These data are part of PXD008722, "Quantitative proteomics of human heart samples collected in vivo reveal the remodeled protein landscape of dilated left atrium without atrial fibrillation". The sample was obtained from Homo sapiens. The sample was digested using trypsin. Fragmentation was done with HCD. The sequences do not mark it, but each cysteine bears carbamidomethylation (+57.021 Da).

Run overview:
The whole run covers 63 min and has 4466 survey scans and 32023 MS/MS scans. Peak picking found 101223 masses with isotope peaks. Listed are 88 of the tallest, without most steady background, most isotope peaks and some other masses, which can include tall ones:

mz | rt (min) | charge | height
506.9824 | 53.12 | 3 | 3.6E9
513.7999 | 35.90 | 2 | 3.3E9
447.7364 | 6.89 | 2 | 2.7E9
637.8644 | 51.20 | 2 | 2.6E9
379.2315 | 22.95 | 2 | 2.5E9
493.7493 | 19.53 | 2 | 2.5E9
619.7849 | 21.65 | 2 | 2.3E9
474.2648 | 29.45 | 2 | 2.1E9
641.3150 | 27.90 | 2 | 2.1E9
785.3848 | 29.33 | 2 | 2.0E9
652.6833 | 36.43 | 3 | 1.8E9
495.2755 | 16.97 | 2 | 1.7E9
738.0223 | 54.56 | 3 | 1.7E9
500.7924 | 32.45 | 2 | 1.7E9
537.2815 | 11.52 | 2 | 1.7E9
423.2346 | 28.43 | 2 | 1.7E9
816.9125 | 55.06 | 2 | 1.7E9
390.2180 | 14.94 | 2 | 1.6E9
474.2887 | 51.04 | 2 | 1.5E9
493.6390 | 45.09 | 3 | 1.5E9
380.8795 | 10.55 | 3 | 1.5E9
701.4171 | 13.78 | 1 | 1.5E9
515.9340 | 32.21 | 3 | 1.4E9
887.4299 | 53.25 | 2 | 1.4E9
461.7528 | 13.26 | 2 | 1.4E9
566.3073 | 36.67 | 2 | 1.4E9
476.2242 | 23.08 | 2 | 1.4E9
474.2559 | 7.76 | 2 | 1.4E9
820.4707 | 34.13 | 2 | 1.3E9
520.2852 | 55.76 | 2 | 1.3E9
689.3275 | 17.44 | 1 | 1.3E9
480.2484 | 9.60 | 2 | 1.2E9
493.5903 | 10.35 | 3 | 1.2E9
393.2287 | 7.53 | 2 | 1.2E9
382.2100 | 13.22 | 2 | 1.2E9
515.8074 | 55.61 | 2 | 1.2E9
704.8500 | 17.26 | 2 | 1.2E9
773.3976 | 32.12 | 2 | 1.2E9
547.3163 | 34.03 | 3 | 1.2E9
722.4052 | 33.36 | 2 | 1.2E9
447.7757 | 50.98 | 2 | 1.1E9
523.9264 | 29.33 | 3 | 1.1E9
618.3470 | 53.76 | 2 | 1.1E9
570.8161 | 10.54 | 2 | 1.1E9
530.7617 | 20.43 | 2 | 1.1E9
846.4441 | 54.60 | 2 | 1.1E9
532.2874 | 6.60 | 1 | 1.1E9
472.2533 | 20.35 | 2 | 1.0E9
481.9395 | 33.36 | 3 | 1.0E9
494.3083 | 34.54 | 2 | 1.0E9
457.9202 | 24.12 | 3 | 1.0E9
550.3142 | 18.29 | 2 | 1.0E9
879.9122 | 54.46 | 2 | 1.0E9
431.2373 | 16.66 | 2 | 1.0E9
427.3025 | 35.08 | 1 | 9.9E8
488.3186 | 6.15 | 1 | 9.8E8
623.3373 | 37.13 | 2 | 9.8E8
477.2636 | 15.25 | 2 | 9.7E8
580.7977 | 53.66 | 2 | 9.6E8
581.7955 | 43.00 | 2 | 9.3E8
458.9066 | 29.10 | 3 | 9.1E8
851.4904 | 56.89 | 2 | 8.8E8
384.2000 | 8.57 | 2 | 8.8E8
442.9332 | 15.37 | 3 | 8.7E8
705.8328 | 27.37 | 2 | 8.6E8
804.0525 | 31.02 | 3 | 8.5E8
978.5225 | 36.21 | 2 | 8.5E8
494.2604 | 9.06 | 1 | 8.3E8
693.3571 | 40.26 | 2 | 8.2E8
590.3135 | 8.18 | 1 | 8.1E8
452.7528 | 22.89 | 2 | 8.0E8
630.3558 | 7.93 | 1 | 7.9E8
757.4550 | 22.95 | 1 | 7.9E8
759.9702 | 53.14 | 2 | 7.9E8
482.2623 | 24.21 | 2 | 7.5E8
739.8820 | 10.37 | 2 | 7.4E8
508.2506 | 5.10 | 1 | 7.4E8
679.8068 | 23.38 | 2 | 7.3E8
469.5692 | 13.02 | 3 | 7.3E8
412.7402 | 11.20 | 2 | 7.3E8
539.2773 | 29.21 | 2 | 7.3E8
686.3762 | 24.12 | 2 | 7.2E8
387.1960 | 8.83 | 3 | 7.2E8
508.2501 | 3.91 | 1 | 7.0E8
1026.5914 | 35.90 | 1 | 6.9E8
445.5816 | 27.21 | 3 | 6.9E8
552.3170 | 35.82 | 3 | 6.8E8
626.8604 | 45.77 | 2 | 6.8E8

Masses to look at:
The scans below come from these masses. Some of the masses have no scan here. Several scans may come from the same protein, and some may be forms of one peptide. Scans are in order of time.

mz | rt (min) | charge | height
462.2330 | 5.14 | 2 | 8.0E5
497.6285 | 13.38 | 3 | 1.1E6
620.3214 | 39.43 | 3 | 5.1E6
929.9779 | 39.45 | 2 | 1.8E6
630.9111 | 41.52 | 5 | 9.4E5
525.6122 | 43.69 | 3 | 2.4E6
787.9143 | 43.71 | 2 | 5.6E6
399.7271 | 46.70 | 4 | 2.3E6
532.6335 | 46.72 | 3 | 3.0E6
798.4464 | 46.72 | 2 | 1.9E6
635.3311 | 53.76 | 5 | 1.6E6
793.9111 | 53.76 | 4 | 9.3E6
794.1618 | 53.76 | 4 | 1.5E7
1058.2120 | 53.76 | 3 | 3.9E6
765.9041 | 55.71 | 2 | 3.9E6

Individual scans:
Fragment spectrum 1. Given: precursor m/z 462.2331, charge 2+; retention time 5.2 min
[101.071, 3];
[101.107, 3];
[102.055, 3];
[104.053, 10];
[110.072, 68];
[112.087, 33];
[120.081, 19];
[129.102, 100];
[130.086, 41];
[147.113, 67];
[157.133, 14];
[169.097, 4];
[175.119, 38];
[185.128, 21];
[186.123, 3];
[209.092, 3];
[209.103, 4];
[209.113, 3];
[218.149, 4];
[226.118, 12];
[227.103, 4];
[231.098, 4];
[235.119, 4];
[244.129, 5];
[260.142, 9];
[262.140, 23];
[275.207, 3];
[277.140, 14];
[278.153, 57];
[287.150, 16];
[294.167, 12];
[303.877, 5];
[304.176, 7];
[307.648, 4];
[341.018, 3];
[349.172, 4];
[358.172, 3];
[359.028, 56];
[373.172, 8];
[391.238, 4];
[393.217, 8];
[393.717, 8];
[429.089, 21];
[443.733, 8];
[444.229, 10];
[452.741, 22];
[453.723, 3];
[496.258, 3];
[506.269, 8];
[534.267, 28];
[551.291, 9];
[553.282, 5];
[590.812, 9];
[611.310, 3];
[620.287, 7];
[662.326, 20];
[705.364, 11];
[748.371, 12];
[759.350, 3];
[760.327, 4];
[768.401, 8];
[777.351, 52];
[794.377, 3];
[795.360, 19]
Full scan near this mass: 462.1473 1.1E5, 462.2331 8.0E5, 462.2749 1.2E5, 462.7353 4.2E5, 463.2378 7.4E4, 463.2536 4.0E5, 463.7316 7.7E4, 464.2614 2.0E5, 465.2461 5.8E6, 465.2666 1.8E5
Proposed sequence: FRTEQDK
Posterior probability: 0.90
Other contenders: -
Source protein: Filamin-A-interacting protein 1 (FILIP1, Q7Z7B0)
Fragment assignments:
| m/z | ion |
|---|---|
| 147.11 | y1+ |
| 262.14 | y2+ |
| 620.29 | y5+ |
| 304.18 | b2+ |
| 534.27 | b4+ |
| 662.33 | b5+ |
| 777.35 | b6+ |
| 129.10 | y1-H2O+ |
| 130.09 | y1-NH3+ |
| 244.13 | y2-H2O+ |
| 373.17 | y3-NH3+ |
| 287.15 | b2-NH3+ |
| 760.33 | b6-NH3+ |
| 506.27 | a4+ |
| 453.72 | prec-NH3++ |
| 101.07 | imm. Q |
| 101.11 | imm. K |
| 102.06 | imm. E |
| 112.09 | imm. R-NH3 |
| 120.08 | imm. F |

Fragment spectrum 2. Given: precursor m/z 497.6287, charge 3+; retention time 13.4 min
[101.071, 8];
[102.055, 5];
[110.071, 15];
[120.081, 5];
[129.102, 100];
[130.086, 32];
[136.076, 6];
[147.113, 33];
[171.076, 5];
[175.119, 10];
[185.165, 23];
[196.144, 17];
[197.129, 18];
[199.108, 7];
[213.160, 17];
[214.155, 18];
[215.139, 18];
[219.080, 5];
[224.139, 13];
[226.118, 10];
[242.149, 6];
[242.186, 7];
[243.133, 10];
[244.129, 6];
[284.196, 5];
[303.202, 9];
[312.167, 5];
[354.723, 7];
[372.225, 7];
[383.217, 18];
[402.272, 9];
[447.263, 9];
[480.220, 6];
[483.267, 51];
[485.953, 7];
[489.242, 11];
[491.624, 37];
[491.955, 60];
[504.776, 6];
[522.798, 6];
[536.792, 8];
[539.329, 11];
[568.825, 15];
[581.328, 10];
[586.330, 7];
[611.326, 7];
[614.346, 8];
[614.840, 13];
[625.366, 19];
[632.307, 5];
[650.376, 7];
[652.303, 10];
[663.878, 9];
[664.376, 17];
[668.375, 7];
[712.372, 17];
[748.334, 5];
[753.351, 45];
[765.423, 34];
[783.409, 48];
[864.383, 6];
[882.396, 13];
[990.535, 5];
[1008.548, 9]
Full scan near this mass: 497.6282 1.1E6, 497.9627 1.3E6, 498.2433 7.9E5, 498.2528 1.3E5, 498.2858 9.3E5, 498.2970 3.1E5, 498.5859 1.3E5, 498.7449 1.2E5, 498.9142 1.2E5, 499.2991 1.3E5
Proposed sequence: QLLKDKPEHVGVK
Posterior probability: 0.99
Other contenders: -
Source protein: Iron-sulfur cluster assembly 1 homolog, mitochondrial (ISCA1, Q9BUE6)
Fragment assignments:
| m/z | ion |
|---|---|
| 147.11 | y1+ |
| 303.20 | y3+ |
| 402.27 | y4+ |
| 539.33 | y5+ |
| 668.38 | y6+ |
| 765.42 | y7+ |
| 383.22 | y7++ |
| 447.26 | y8++ |
| 1008.55 | y9+ |
| 504.78 | y9++ |
| 568.83 | y10++ |
| 625.37 | y11++ |
| 242.15 | b2+ |
| 129.10 | y1-H2O+ |
| 130.09 | y1-NH3+ |
| 990.54 | y9-H2O+ |
| 224.14 | b2-H2O+ |
| 581.33 | b5-NH3+ |
| 354.72 | b6-H2O++ |
| 536.79 | b9-NH3++ |
| 586.33 | b10-NH3++ |
| 614.35 | b11-H2O++ |
| 614.84 | b11-NH3++ |
| 663.88 | b12-H2O++ |
| 664.38 | b12-NH3++ |
| 101.07 | a1+ |
| 214.16 | a2+ |
| 491.62 | prec-H2O+++ |
| 491.96 | prec-NH3+++ |
| 242.19 | internal LK |
| 244.13 | internal KD |
| 372.23 | internal KDK |
| 102.06 | imm. E |
| 110.07 | imm. H |

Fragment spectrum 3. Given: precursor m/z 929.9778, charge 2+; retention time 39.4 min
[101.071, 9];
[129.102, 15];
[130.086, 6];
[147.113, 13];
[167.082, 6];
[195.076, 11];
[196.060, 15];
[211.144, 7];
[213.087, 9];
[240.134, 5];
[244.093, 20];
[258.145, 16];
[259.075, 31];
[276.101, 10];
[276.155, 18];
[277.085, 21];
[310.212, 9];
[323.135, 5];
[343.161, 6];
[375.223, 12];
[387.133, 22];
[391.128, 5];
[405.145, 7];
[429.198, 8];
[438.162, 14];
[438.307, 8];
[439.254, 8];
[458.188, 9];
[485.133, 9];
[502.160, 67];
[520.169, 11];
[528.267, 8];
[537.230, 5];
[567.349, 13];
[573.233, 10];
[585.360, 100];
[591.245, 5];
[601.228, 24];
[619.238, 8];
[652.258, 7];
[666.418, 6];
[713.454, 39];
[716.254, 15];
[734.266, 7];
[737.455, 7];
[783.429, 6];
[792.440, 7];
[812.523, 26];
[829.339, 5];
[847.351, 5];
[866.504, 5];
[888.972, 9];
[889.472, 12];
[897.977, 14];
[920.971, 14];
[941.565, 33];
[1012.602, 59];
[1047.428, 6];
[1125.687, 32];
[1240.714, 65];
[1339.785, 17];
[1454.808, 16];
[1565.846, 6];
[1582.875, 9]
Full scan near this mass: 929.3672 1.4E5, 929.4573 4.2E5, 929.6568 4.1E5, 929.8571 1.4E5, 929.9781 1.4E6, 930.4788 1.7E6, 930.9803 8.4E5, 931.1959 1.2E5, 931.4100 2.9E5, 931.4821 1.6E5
Proposed sequence: EM[Oxidation]QDVDLAEVKPLVEK
Posterior probability: 0.99
Other contenders: -
Source protein: Protein NDRG1 (NDRG1, Q92597)
Fragment assignments:
| m/z | ion |
|---|---|
| 147.11 | y1+ |
| 276.16 | y2+ |
| 375.22 | y3+ |
| 585.36 | y5+ |
| 713.45 | y6+ |
| 812.52 | y7+ |
| 941.57 | y8+ |
| 1012.60 | y9+ |
| 1125.69 | y10+ |
| 1240.71 | y11+ |
| 1339.79 | y12+ |
| 1454.81 | y13+ |
| 1582.88 | y14+ |
| 277.09 | b2+ |
| 405.15 | b3+ |
| 520.17 | b4+ |
| 619.24 | b5+ |
| 734.27 | b6+ |
| 847.35 | b7+ |
| 1047.43 | b9+ |
| 129.10 | y1-H2O+ |
| 130.09 | y1-NH3+ |
| 258.15 | y2-H2O+ |
| 567.35 | y5-H2O+ |
| 1565.85 | y14-NH3+ |
| 783.43 | y14-NH3++ |
| 213.09 | b2-CH4SO+ |
| 259.08 | b2-H2O+ |
| 387.13 | b3-H2O+ |
| 502.16 | b4-H2O+ |
| 601.23 | b5-H2O+ |
| 716.25 | b6-H2O+ |
| 829.34 | b7-H2O+ |
| 591.25 | a5+ |
| 897.98 | prec-CH4SO++ |
| 920.97 | prec-H2O++ |
| 211.14 | internal PL |
| 244.09 | internal QD |
| 276.10 | internal M[Oxidation]Q |
| 310.21 | internal PLV |
| 343.16 | internal QDV |
| 391.13 | internal M[Oxidation]QD |
| 429.20 | internal DLAE |
| 438.31 | internal VKPL |
| 439.25 | internal PLVE |
| 458.19 | internal QDVD |
| 101.07 | imm. Q |

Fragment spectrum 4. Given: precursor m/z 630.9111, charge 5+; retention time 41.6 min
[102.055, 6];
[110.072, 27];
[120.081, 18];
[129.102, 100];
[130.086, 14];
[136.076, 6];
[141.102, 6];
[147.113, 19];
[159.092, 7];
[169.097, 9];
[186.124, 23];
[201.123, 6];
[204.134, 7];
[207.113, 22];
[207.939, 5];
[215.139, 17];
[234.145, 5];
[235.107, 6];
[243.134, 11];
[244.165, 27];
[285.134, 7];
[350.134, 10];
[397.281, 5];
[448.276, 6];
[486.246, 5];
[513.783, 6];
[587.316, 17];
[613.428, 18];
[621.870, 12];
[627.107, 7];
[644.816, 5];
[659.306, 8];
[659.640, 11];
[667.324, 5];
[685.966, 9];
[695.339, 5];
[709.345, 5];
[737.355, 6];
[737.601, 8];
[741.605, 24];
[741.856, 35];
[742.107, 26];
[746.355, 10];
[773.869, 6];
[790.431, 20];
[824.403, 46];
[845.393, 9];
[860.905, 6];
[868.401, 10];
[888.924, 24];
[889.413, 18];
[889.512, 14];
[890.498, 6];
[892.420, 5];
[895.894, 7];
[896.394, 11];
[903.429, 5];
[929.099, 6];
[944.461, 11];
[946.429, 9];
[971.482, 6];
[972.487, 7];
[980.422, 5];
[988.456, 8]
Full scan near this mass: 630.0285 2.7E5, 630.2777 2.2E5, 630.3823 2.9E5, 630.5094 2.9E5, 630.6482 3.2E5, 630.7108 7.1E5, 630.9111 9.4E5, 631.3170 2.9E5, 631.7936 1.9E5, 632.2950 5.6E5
Proposed sequence: none found

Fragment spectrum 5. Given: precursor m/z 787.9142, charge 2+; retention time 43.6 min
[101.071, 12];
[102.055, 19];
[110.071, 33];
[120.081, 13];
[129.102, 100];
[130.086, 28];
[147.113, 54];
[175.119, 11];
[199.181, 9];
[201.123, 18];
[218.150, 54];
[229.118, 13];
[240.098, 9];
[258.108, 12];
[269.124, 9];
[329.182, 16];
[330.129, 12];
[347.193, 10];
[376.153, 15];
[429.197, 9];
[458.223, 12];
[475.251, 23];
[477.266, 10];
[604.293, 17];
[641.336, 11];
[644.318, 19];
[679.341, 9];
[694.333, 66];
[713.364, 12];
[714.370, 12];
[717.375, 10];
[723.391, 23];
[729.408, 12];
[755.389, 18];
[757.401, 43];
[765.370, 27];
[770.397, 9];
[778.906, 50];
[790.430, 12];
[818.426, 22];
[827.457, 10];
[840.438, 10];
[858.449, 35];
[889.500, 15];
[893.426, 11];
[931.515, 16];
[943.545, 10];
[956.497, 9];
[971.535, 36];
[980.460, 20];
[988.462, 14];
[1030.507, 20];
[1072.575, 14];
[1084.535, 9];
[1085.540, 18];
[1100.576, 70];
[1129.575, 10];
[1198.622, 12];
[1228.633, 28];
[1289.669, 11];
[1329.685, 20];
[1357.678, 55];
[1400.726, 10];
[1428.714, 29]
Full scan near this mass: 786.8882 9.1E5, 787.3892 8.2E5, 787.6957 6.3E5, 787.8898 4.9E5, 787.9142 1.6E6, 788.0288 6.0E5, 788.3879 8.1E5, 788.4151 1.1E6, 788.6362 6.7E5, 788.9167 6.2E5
Proposed sequence: ERNMLLTLEQEAK
Posterior probability: 0.99
Other contenders: -
Source protein: Large ribosomal subunit protein uL29m (MRPL47, Q9HD33)
Fragment assignments:
| m/z | ion |
|---|---|
| 147.11 | y1+ |
| 218.15 | y2+ |
| 347.19 | y3+ |
| 475.25 | y4+ |
| 604.29 | y5+ |
| 717.38 | y6+ |
| 818.43 | y7+ |
| 931.52 | y8+ |
| 1289.67 | y11+ |
| 723.39 | y12++ |
| 644.32 | b5+ |
| 757.40 | b6+ |
| 858.45 | b7+ |
| 971.54 | b8+ |
| 1100.58 | b9+ |
| 1228.63 | b10+ |
| 1357.68 | b11+ |
| 679.34 | b11++ |
| 1428.71 | b12+ |
| 129.10 | y1-H2O+ |
| 130.09 | y1-NH3+ |
| 201.12 | y2-NH3+ |
| 329.18 | y3-H2O+ |
| 458.22 | y4-NH3+ |
| 269.12 | b2-NH3+ |
| 840.44 | b7-H2O+ |
| 477.27 | b8-H2O++ |
| 102.06 | a1+ |
| 729.41 | a6+ |
| 943.55 | a8+ |
| 1072.58 | a9+ |
| 1329.69 | a11+ |
| 1400.73 | a12+ |
| 778.91 | prec-H2O++ |
| 240.10 | internal EQ-H2O |
| 258.11 | internal EQ |
| 101.07 | imm. Q |

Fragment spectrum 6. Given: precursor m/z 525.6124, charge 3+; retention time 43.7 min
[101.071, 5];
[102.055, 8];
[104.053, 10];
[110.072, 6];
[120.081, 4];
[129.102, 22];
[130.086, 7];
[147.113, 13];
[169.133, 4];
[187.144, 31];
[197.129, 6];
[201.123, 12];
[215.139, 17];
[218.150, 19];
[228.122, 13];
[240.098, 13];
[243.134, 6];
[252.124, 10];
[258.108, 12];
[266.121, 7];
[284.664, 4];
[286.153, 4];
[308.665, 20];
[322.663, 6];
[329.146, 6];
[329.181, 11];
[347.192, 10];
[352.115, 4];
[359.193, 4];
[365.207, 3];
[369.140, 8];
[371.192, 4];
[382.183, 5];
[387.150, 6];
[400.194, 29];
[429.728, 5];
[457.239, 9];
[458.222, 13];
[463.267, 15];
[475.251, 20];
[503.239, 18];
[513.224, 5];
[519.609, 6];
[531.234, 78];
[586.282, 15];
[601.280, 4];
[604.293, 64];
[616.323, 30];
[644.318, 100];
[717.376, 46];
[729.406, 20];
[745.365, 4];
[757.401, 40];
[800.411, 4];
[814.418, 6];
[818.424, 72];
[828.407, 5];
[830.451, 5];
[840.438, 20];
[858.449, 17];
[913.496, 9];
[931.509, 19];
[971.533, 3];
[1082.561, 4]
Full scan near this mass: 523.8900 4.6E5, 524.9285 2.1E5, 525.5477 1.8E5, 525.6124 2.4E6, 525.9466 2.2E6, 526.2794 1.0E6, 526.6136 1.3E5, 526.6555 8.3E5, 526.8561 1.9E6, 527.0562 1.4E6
Same neutral mass as scan 5, at another charge and at about the same time. Shared peaks include scan 5's y1+, y2+, y3+, y4+, y5+, y6+, y7+ and y8+.
Proposed sequence: ERNMLLTLEQEAK
Posterior probability: 0.99
Other contenders: -
Source protein: Large ribosomal subunit protein uL29m (MRPL47, Q9HD33)
Fragment assignments:
| m/z | ion |
|---|---|
| 147.11 | y1+ |
| 218.15 | y2+ |
| 347.19 | y3+ |
| 475.25 | y4+ |
| 604.29 | y5+ |
| 717.38 | y6+ |
| 359.19 | y6++ |
| 818.42 | y7+ |
| 931.51 | y8+ |
| 286.15 | b2+ |
| 400.19 | b3+ |
| 531.23 | b4+ |
| 266.12 | b4++ |
| 644.32 | b5+ |
| 322.66 | b5++ |
| 757.40 | b6+ |
| 858.45 | b7+ |
| 429.73 | b7++ |
| 971.53 | b8+ |
| 129.10 | y1-H2O+ |
| 130.09 | y1-NH3+ |
| 201.12 | y2-NH3+ |
| 329.18 | y3-H2O+ |
| 457.24 | y4-H2O+ |
| 458.22 | y4-NH3+ |
| 586.28 | y5-H2O+ |
| 800.41 | y7-H2O+ |
| 913.50 | y8-H2O+ |
| 382.18 | b3-H2O+ |
| 513.22 | b4-H2O+ |
| 840.44 | b7-H2O+ |
| 1082.56 | b9-H2O+ |
| 102.06 | a1+ |
| 503.24 | a4+ |
| 616.32 | a5+ |
| 729.41 | a6+ |
| 830.45 | a7+ |
| 519.61 | prec-H2O+++ |
| 187.14 | internal LT-CO |
| 197.13 | internal LT-H2O |
| 215.14 | internal LT |
| 240.10 | internal EQ-H2O |
| 243.13 | internal LE |
| 258.11 | internal EQ |
| 329.15 | internal QEA |
| 369.14 | internal EQE-H2O |
| 371.19 | internal LEQ |
| 387.15 | internal EQE |
| 101.07 | imm. Q |
| 104.05 | imm. M |

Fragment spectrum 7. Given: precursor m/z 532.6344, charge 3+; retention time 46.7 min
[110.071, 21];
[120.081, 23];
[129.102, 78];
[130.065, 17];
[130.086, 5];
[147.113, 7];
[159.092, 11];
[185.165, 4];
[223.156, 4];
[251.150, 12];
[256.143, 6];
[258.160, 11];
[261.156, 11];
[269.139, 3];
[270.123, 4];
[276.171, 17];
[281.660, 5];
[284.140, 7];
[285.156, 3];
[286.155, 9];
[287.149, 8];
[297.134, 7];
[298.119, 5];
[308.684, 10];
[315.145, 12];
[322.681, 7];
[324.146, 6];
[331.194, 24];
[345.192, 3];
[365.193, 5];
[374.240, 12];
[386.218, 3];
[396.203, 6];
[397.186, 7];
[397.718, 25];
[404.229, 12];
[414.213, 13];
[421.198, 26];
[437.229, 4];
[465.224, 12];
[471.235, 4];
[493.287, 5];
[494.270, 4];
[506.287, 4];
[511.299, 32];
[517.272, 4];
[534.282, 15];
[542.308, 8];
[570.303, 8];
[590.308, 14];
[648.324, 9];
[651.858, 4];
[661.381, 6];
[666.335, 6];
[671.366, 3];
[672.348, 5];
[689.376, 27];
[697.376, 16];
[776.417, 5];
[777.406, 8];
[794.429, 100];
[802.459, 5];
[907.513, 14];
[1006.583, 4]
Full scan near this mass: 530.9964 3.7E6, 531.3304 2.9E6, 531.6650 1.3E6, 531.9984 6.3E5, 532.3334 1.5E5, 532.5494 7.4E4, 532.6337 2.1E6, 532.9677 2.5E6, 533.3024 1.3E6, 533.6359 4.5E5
Proposed sequence: FKQWVIPWHLNK
Posterior probability: 0.99
Other contenders: -
Source protein: Large ribosomal subunit protein uL29m (MRPL47, Q9HD33)
Fragment assignments:
| m/z | ion |
|---|---|
| 147.11 | y1+ |
| 261.16 | y2+ |
| 374.24 | y3+ |
| 511.30 | y4+ |
| 697.38 | y5+ |
| 794.43 | y6+ |
| 397.72 | y6++ |
| 907.51 | y7+ |
| 1006.58 | y8+ |
| 276.17 | b2+ |
| 404.23 | b3+ |
| 590.31 | b4+ |
| 689.38 | b5+ |
| 345.19 | b5++ |
| 802.46 | b6+ |
| 129.10 | y1-H2O+ |
| 130.09 | y1-NH3+ |
| 493.29 | y4-H2O+ |
| 494.27 | y4-NH3+ |
| 777.41 | y6-NH3+ |
| 258.16 | b2-H2O+ |
| 386.22 | b3-H2O+ |
| 671.37 | b5-H2O+ |
| 672.35 | b5-NH3+ |
| 661.38 | a5+ |
| 223.16 | internal HL-CO |
| 251.15 | internal HL |
| 256.14 | internal PW-CO |
| 284.14 | internal PW |
| 286.16 | internal WV |
| 287.15 | internal QW-CO |
| 315.15 | internal QW |
| 324.15 | internal WH |
| 365.19 | internal HLN |
| 414.21 | internal QWV |
| 421.20 | internal PWH |
| 437.23 | internal WHL |
| 534.28 | internal IPWH |
| 542.31 | internal KQWV |
| 648.32 | internal PWHLN |
| 110.07 | imm. H |
| 120.08 | imm. F |
| 159.09 | imm. W |

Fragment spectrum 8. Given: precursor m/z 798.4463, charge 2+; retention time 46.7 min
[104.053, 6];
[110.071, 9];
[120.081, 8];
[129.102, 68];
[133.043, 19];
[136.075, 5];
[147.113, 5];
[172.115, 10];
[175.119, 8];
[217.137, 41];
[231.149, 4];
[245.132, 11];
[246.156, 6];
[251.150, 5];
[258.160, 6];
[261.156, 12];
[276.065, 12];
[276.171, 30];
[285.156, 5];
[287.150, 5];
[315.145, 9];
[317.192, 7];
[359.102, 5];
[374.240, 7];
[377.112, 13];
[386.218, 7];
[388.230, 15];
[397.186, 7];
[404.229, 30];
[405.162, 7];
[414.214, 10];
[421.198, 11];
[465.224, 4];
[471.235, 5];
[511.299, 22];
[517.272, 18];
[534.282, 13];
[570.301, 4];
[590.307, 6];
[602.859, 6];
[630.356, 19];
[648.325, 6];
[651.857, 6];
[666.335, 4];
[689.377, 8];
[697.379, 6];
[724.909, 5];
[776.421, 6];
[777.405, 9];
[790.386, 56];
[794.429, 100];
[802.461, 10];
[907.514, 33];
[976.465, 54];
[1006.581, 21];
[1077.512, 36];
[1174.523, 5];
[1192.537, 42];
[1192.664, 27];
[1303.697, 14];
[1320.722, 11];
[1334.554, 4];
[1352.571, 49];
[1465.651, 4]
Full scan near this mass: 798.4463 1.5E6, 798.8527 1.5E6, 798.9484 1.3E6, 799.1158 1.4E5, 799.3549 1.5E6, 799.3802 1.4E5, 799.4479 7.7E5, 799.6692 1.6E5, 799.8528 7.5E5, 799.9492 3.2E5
Same neutral mass as scan 7, in a different charge state and at about the same time. Shared peaks include scan 7's y1+, y2+, y3+, y4+, y5+, y6+, y7+ and y8+.
Proposed sequence: FKQWVIPWHLNK
Posterior probability: 0.99
Other contenders: -
Source protein: Large ribosomal subunit protein uL29m (MRPL47, Q9HD33)
Fragment assignments:
| m/z | ion |
|---|---|
| 147.11 | y1+ |
| 261.16 | y2+ |
| 374.24 | y3+ |
| 511.30 | y4+ |
| 697.38 | y5+ |
| 794.43 | y6+ |
| 907.51 | y7+ |
| 1006.58 | y8+ |
| 1192.66 | y9+ |
| 1320.72 | y10+ |
| 724.91 | y11++ |
| 276.17 | b2+ |
| 404.23 | b3+ |
| 590.31 | b4+ |
| 689.38 | b5+ |
| 802.46 | b6+ |
| 129.10 | y1-H2O+ |
| 777.41 | y6-NH3+ |
| 1303.70 | y10-NH3+ |
| 258.16 | b2-H2O+ |
| 386.22 | b3-H2O+ |
| 414.21 | internal QWV |
| 421.20 | internal PWH |
| 534.28 | internal IPWH |
| 648.33 | internal PWHLN |
| 110.07 | imm. H |
| 120.08 | imm. F |
Probable second peptide in the scan: MLCDTWCIEAAAR, charge 2, m/z 798.85; its peaks: y1+ 175.12, b2+ 245.13, y2+ 246.16, y3+ 317.19, y4+ 388.23, b3+ 405.16, y5+ 517.27, y6+ 630.36, y7+ 790.39, y8+ 976.47, y9+ 1077.51, y10+ 1192.54, y11+ 1352.57, y12+ 1465.65

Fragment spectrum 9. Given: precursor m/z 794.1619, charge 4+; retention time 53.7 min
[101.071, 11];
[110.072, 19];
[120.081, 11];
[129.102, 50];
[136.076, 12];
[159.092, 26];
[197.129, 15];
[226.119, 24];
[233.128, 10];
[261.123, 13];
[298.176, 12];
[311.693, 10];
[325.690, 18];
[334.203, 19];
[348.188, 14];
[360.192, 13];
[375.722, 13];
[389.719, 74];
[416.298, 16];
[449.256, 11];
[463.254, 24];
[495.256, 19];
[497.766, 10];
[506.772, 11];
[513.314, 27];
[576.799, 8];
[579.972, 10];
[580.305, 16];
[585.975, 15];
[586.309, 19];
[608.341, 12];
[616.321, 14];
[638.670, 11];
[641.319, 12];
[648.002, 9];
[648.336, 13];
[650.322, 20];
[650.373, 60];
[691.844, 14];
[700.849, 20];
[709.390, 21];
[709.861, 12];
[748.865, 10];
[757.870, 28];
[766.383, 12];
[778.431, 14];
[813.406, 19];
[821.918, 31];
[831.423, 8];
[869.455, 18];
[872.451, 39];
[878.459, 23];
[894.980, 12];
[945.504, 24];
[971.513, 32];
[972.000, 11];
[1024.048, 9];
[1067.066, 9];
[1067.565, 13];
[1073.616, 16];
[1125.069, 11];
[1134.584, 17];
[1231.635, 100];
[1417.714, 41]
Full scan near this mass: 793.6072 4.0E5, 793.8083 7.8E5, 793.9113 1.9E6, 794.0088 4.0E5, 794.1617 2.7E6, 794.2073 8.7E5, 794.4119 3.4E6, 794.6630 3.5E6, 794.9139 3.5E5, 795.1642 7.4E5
Proposed sequence: SRGVLHQFSGTETNKIWPYVYTLFSNK picked at isotope +1
Posterior probability: 0.99
Other contenders: -
Source protein: Adenylate kinase 4, mitochondrial (AK4, P27144)
Fragment assignments:
| m/z | ion |
|---|---|
| 348.19 | y3+ |
| 495.26 | y4+ |
| 608.34 | y5+ |
| 709.39 | y6+ |
| 872.45 | y7+ |
| 971.51 | y8+ |
| 1134.58 | y9+ |
| 1231.64 | y10+ |
| 616.32 | y10++ |
| 1417.71 | y11+ |
| 513.31 | b5+ |
| 650.37 | b6+ |
| 325.69 | b6++ |
| 778.43 | b7+ |
| 389.72 | b7++ |
| 463.25 | b8++ |
| 506.77 | b9++ |
| 650.32 | b12++ |
| 700.85 | b13++ |
| 757.87 | b14++ |
| 821.92 | b15++ |
| 878.46 | b16++ |
| 585.98 | b16+++ |
| 648.00 | b17+++ |
| 129.10 | y1-H2O+ |
| 497.77 | b9-H2O++ |
| 576.80 | b11-H2O++ |
| 641.32 | b12-H2O++ |
| 691.84 | b13-H2O++ |
| 748.87 | b14-H2O++ |
| 813.41 | b15-NH3++ |
| 869.46 | b16-H2O++ |
| 233.13 | internal PY-CO |
| 261.12 | internal PY |
| 360.19 | internal PYV |
| 101.07 | imm. Q |
| 110.07 | imm. H |
| 120.08 | imm. F |
| 136.08 | imm. Y |
| 159.09 | imm. W |
| 586.31 | b16+++ iso1 |
| 648.34 | b17+++ iso1 |

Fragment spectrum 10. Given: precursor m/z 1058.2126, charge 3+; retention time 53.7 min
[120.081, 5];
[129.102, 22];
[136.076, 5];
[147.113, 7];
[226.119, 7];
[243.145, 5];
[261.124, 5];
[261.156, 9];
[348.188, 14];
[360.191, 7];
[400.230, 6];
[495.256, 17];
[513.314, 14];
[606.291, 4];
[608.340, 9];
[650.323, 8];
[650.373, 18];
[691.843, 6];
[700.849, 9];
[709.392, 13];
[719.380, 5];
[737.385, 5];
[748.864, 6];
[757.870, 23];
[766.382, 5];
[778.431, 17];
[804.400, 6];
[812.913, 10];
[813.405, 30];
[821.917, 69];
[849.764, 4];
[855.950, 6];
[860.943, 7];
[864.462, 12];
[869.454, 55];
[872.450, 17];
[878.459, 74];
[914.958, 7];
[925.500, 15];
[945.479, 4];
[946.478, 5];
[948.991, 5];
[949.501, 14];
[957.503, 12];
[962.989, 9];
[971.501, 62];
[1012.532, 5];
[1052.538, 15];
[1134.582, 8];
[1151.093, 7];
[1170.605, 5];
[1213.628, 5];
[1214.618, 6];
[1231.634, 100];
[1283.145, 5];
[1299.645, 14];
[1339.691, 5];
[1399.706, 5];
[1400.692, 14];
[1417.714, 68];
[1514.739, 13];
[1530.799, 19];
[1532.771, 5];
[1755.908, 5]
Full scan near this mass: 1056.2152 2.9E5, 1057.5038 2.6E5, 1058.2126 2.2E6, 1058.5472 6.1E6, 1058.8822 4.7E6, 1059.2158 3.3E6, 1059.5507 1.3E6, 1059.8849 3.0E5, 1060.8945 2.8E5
Proposed sequence: SRGVLHQFSGTETNKIWPYVYTLFSNK
Posterior probability: 0.99
Other contenders: -
Source protein: Adenylate kinase 4, mitochondrial (AK4, P27144)
Fragment assignments:
| m/z | ion |
|---|---|
| 147.11 | y1+ |
| 261.16 | y2+ |
| 348.19 | y3+ |
| 495.26 | y4+ |
| 608.34 | y5+ |
| 709.39 | y6+ |
| 872.45 | y7+ |
| 1134.58 | y9+ |
| 1231.63 | y10+ |
| 1417.71 | y11+ |
| 1530.80 | y12+ |
| 1052.54 | y17++ |
| 400.23 | b4+ |
| 513.31 | b5+ |
| 650.37 | b6+ |
| 778.43 | b7+ |
| 925.50 | b8+ |
| 1012.53 | b9+ |
| 1170.61 | b11+ |
| 1299.65 | b12+ |
| 650.32 | b12++ |
| 1400.69 | b13+ |
| 700.85 | b13++ |
| 1514.74 | b14+ |
| 757.87 | b14++ |
| 821.92 | b15++ |
| 1755.91 | b16+ |
| 878.46 | b16++ |
| 1151.09 | b20++ |
| 1283.15 | b22++ |
| 1339.69 | b23++ |
| 129.10 | y1-H2O+ |
| 243.15 | y2-H2O+ |
| 1213.63 | y10-H2O+ |
| 1214.62 | y10-NH3+ |
| 1399.71 | y11-H2O+ |
| 691.84 | b13-H2O++ |
| 748.86 | b14-H2O++ |
| 812.91 | b15-H2O++ |
| 813.41 | b15-NH3++ |
| 869.45 | b16-H2O++ |
| 962.99 | b17-NH3++ |
| 261.12 | internal PY |
| 360.19 | internal PYV |
| 737.39 | internal PYVYTL |
| 120.08 | imm. F |
| 136.08 | imm. Y |

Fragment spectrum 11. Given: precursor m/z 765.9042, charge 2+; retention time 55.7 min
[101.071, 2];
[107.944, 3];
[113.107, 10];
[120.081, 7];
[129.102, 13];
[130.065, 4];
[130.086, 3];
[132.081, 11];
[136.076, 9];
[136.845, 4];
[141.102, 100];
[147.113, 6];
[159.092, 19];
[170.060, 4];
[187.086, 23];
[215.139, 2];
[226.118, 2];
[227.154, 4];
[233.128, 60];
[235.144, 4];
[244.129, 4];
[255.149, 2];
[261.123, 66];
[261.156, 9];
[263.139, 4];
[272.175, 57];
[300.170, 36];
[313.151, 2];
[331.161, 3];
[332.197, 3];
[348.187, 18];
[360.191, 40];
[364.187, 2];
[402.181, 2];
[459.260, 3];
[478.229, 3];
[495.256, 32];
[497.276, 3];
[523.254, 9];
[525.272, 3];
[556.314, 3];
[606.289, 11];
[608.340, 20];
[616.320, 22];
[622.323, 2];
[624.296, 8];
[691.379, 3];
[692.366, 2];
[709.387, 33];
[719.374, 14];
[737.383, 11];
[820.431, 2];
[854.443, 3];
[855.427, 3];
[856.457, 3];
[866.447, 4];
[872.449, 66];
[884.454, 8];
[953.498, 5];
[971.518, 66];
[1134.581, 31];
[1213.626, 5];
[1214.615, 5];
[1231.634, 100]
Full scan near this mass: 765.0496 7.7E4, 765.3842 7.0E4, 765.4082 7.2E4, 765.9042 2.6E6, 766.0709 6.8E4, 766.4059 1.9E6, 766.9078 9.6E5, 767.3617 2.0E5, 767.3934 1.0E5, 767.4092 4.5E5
Compared with scan 10, the neutral mass is about 1641.82 Da lighter. Shared peaks include that scan's y2+, y3+, y4+, y5+, y6+, y7+, y9+ and y10+.
Proposed sequence: IWPYVYTLFSNK
Posterior probability: 0.99
Other contenders: -
Source protein: Adenylate kinase 4, mitochondrial (AK4, P27144)
Fragment assignments:
| m/z | ion |
|---|---|
| 147.11 | y1+ |
| 261.16 | y2+ |
| 348.19 | y3+ |
| 495.26 | y4+ |
| 608.34 | y5+ |
| 709.39 | y6+ |
| 872.45 | y7+ |
| 971.52 | y8+ |
| 1134.58 | y9+ |
| 1231.63 | y10+ |
| 616.32 | y10++ |
| 300.17 | b2+ |
| 129.10 | y1-H2O+ |
| 130.09 | y1-NH3+ |
| 244.13 | y2-NH3+ |
| 331.16 | y3-NH3+ |
| 478.23 | y4-NH3+ |
| 691.38 | y6-H2O+ |
| 692.37 | y6-NH3+ |
| 854.44 | y7-H2O+ |
| 855.43 | y7-NH3+ |
| 1213.63 | y10-H2O+ |
| 1214.62 | y10-NH3+ |
| 272.18 | a2+ |
| 215.14 | internal TL |
| 233.13 | internal PY-CO |
| 235.14 | internal YV-CO |
| 261.12 | internal PY |
| 263.14 | internal YV |
| 360.19 | internal PYV |
| 364.19 | internal VYT |
| 523.25 | internal PYVY |
| 525.27 | internal YTLF |
| 737.38 | internal PYVYTL |
| 120.08 | imm. F |
| 136.08 | imm. Y |
| 159.09 | imm. W |

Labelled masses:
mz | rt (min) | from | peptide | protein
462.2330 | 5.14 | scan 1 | FRTEQDK | FILIP1
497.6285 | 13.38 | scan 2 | QLLKDKPEHVGVK | ISCA1
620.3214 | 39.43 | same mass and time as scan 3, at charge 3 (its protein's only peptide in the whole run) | EM[Oxidation]QDVDLAEVKPLVEK | NDRG1 (rests on one peptide)
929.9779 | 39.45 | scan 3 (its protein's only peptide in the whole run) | EM[Oxidation]QDVDLAEVKPLVEK | NDRG1 (rests on one peptide)
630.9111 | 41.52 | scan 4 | unknown | -
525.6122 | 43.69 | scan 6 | ERNMLLTLEQEAK | MRPL47
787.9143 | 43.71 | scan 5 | ERNMLLTLEQEAK | MRPL47
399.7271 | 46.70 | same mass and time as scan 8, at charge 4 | FKQWVIPWHLNK | MRPL47
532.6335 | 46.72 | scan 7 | FKQWVIPWHLNK | MRPL47
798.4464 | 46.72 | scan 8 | FKQWVIPWHLNK | MRPL47
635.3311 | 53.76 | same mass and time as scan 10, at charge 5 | SRGVLHQFSGTETNKIWPYVYTLFSNK | AK4
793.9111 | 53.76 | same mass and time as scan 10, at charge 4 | SRGVLHQFSGTETNKIWPYVYTLFSNK | AK4
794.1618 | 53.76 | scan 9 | SRGVLHQFSGTETNKIWPYVYTLFSNK picked at isotope +1 | AK4
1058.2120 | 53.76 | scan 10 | SRGVLHQFSGTETNKIWPYVYTLFSNK | AK4
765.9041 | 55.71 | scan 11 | IWPYVYTLFSNK | AK4

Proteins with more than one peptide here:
- Scans 5, 6, 7 and 8: 2 peptides of Large ribosomal subunit protein uL29m (MRPL47, Q9HD33). These scans cover residues 108-120 and 181-192 of its 250 residues.
- Scans 9, 10 and 11: 2 peptides of Adenylate kinase 4, mitochondrial (AK4, P27144). These scans cover residues 187-213 of its 223 residues.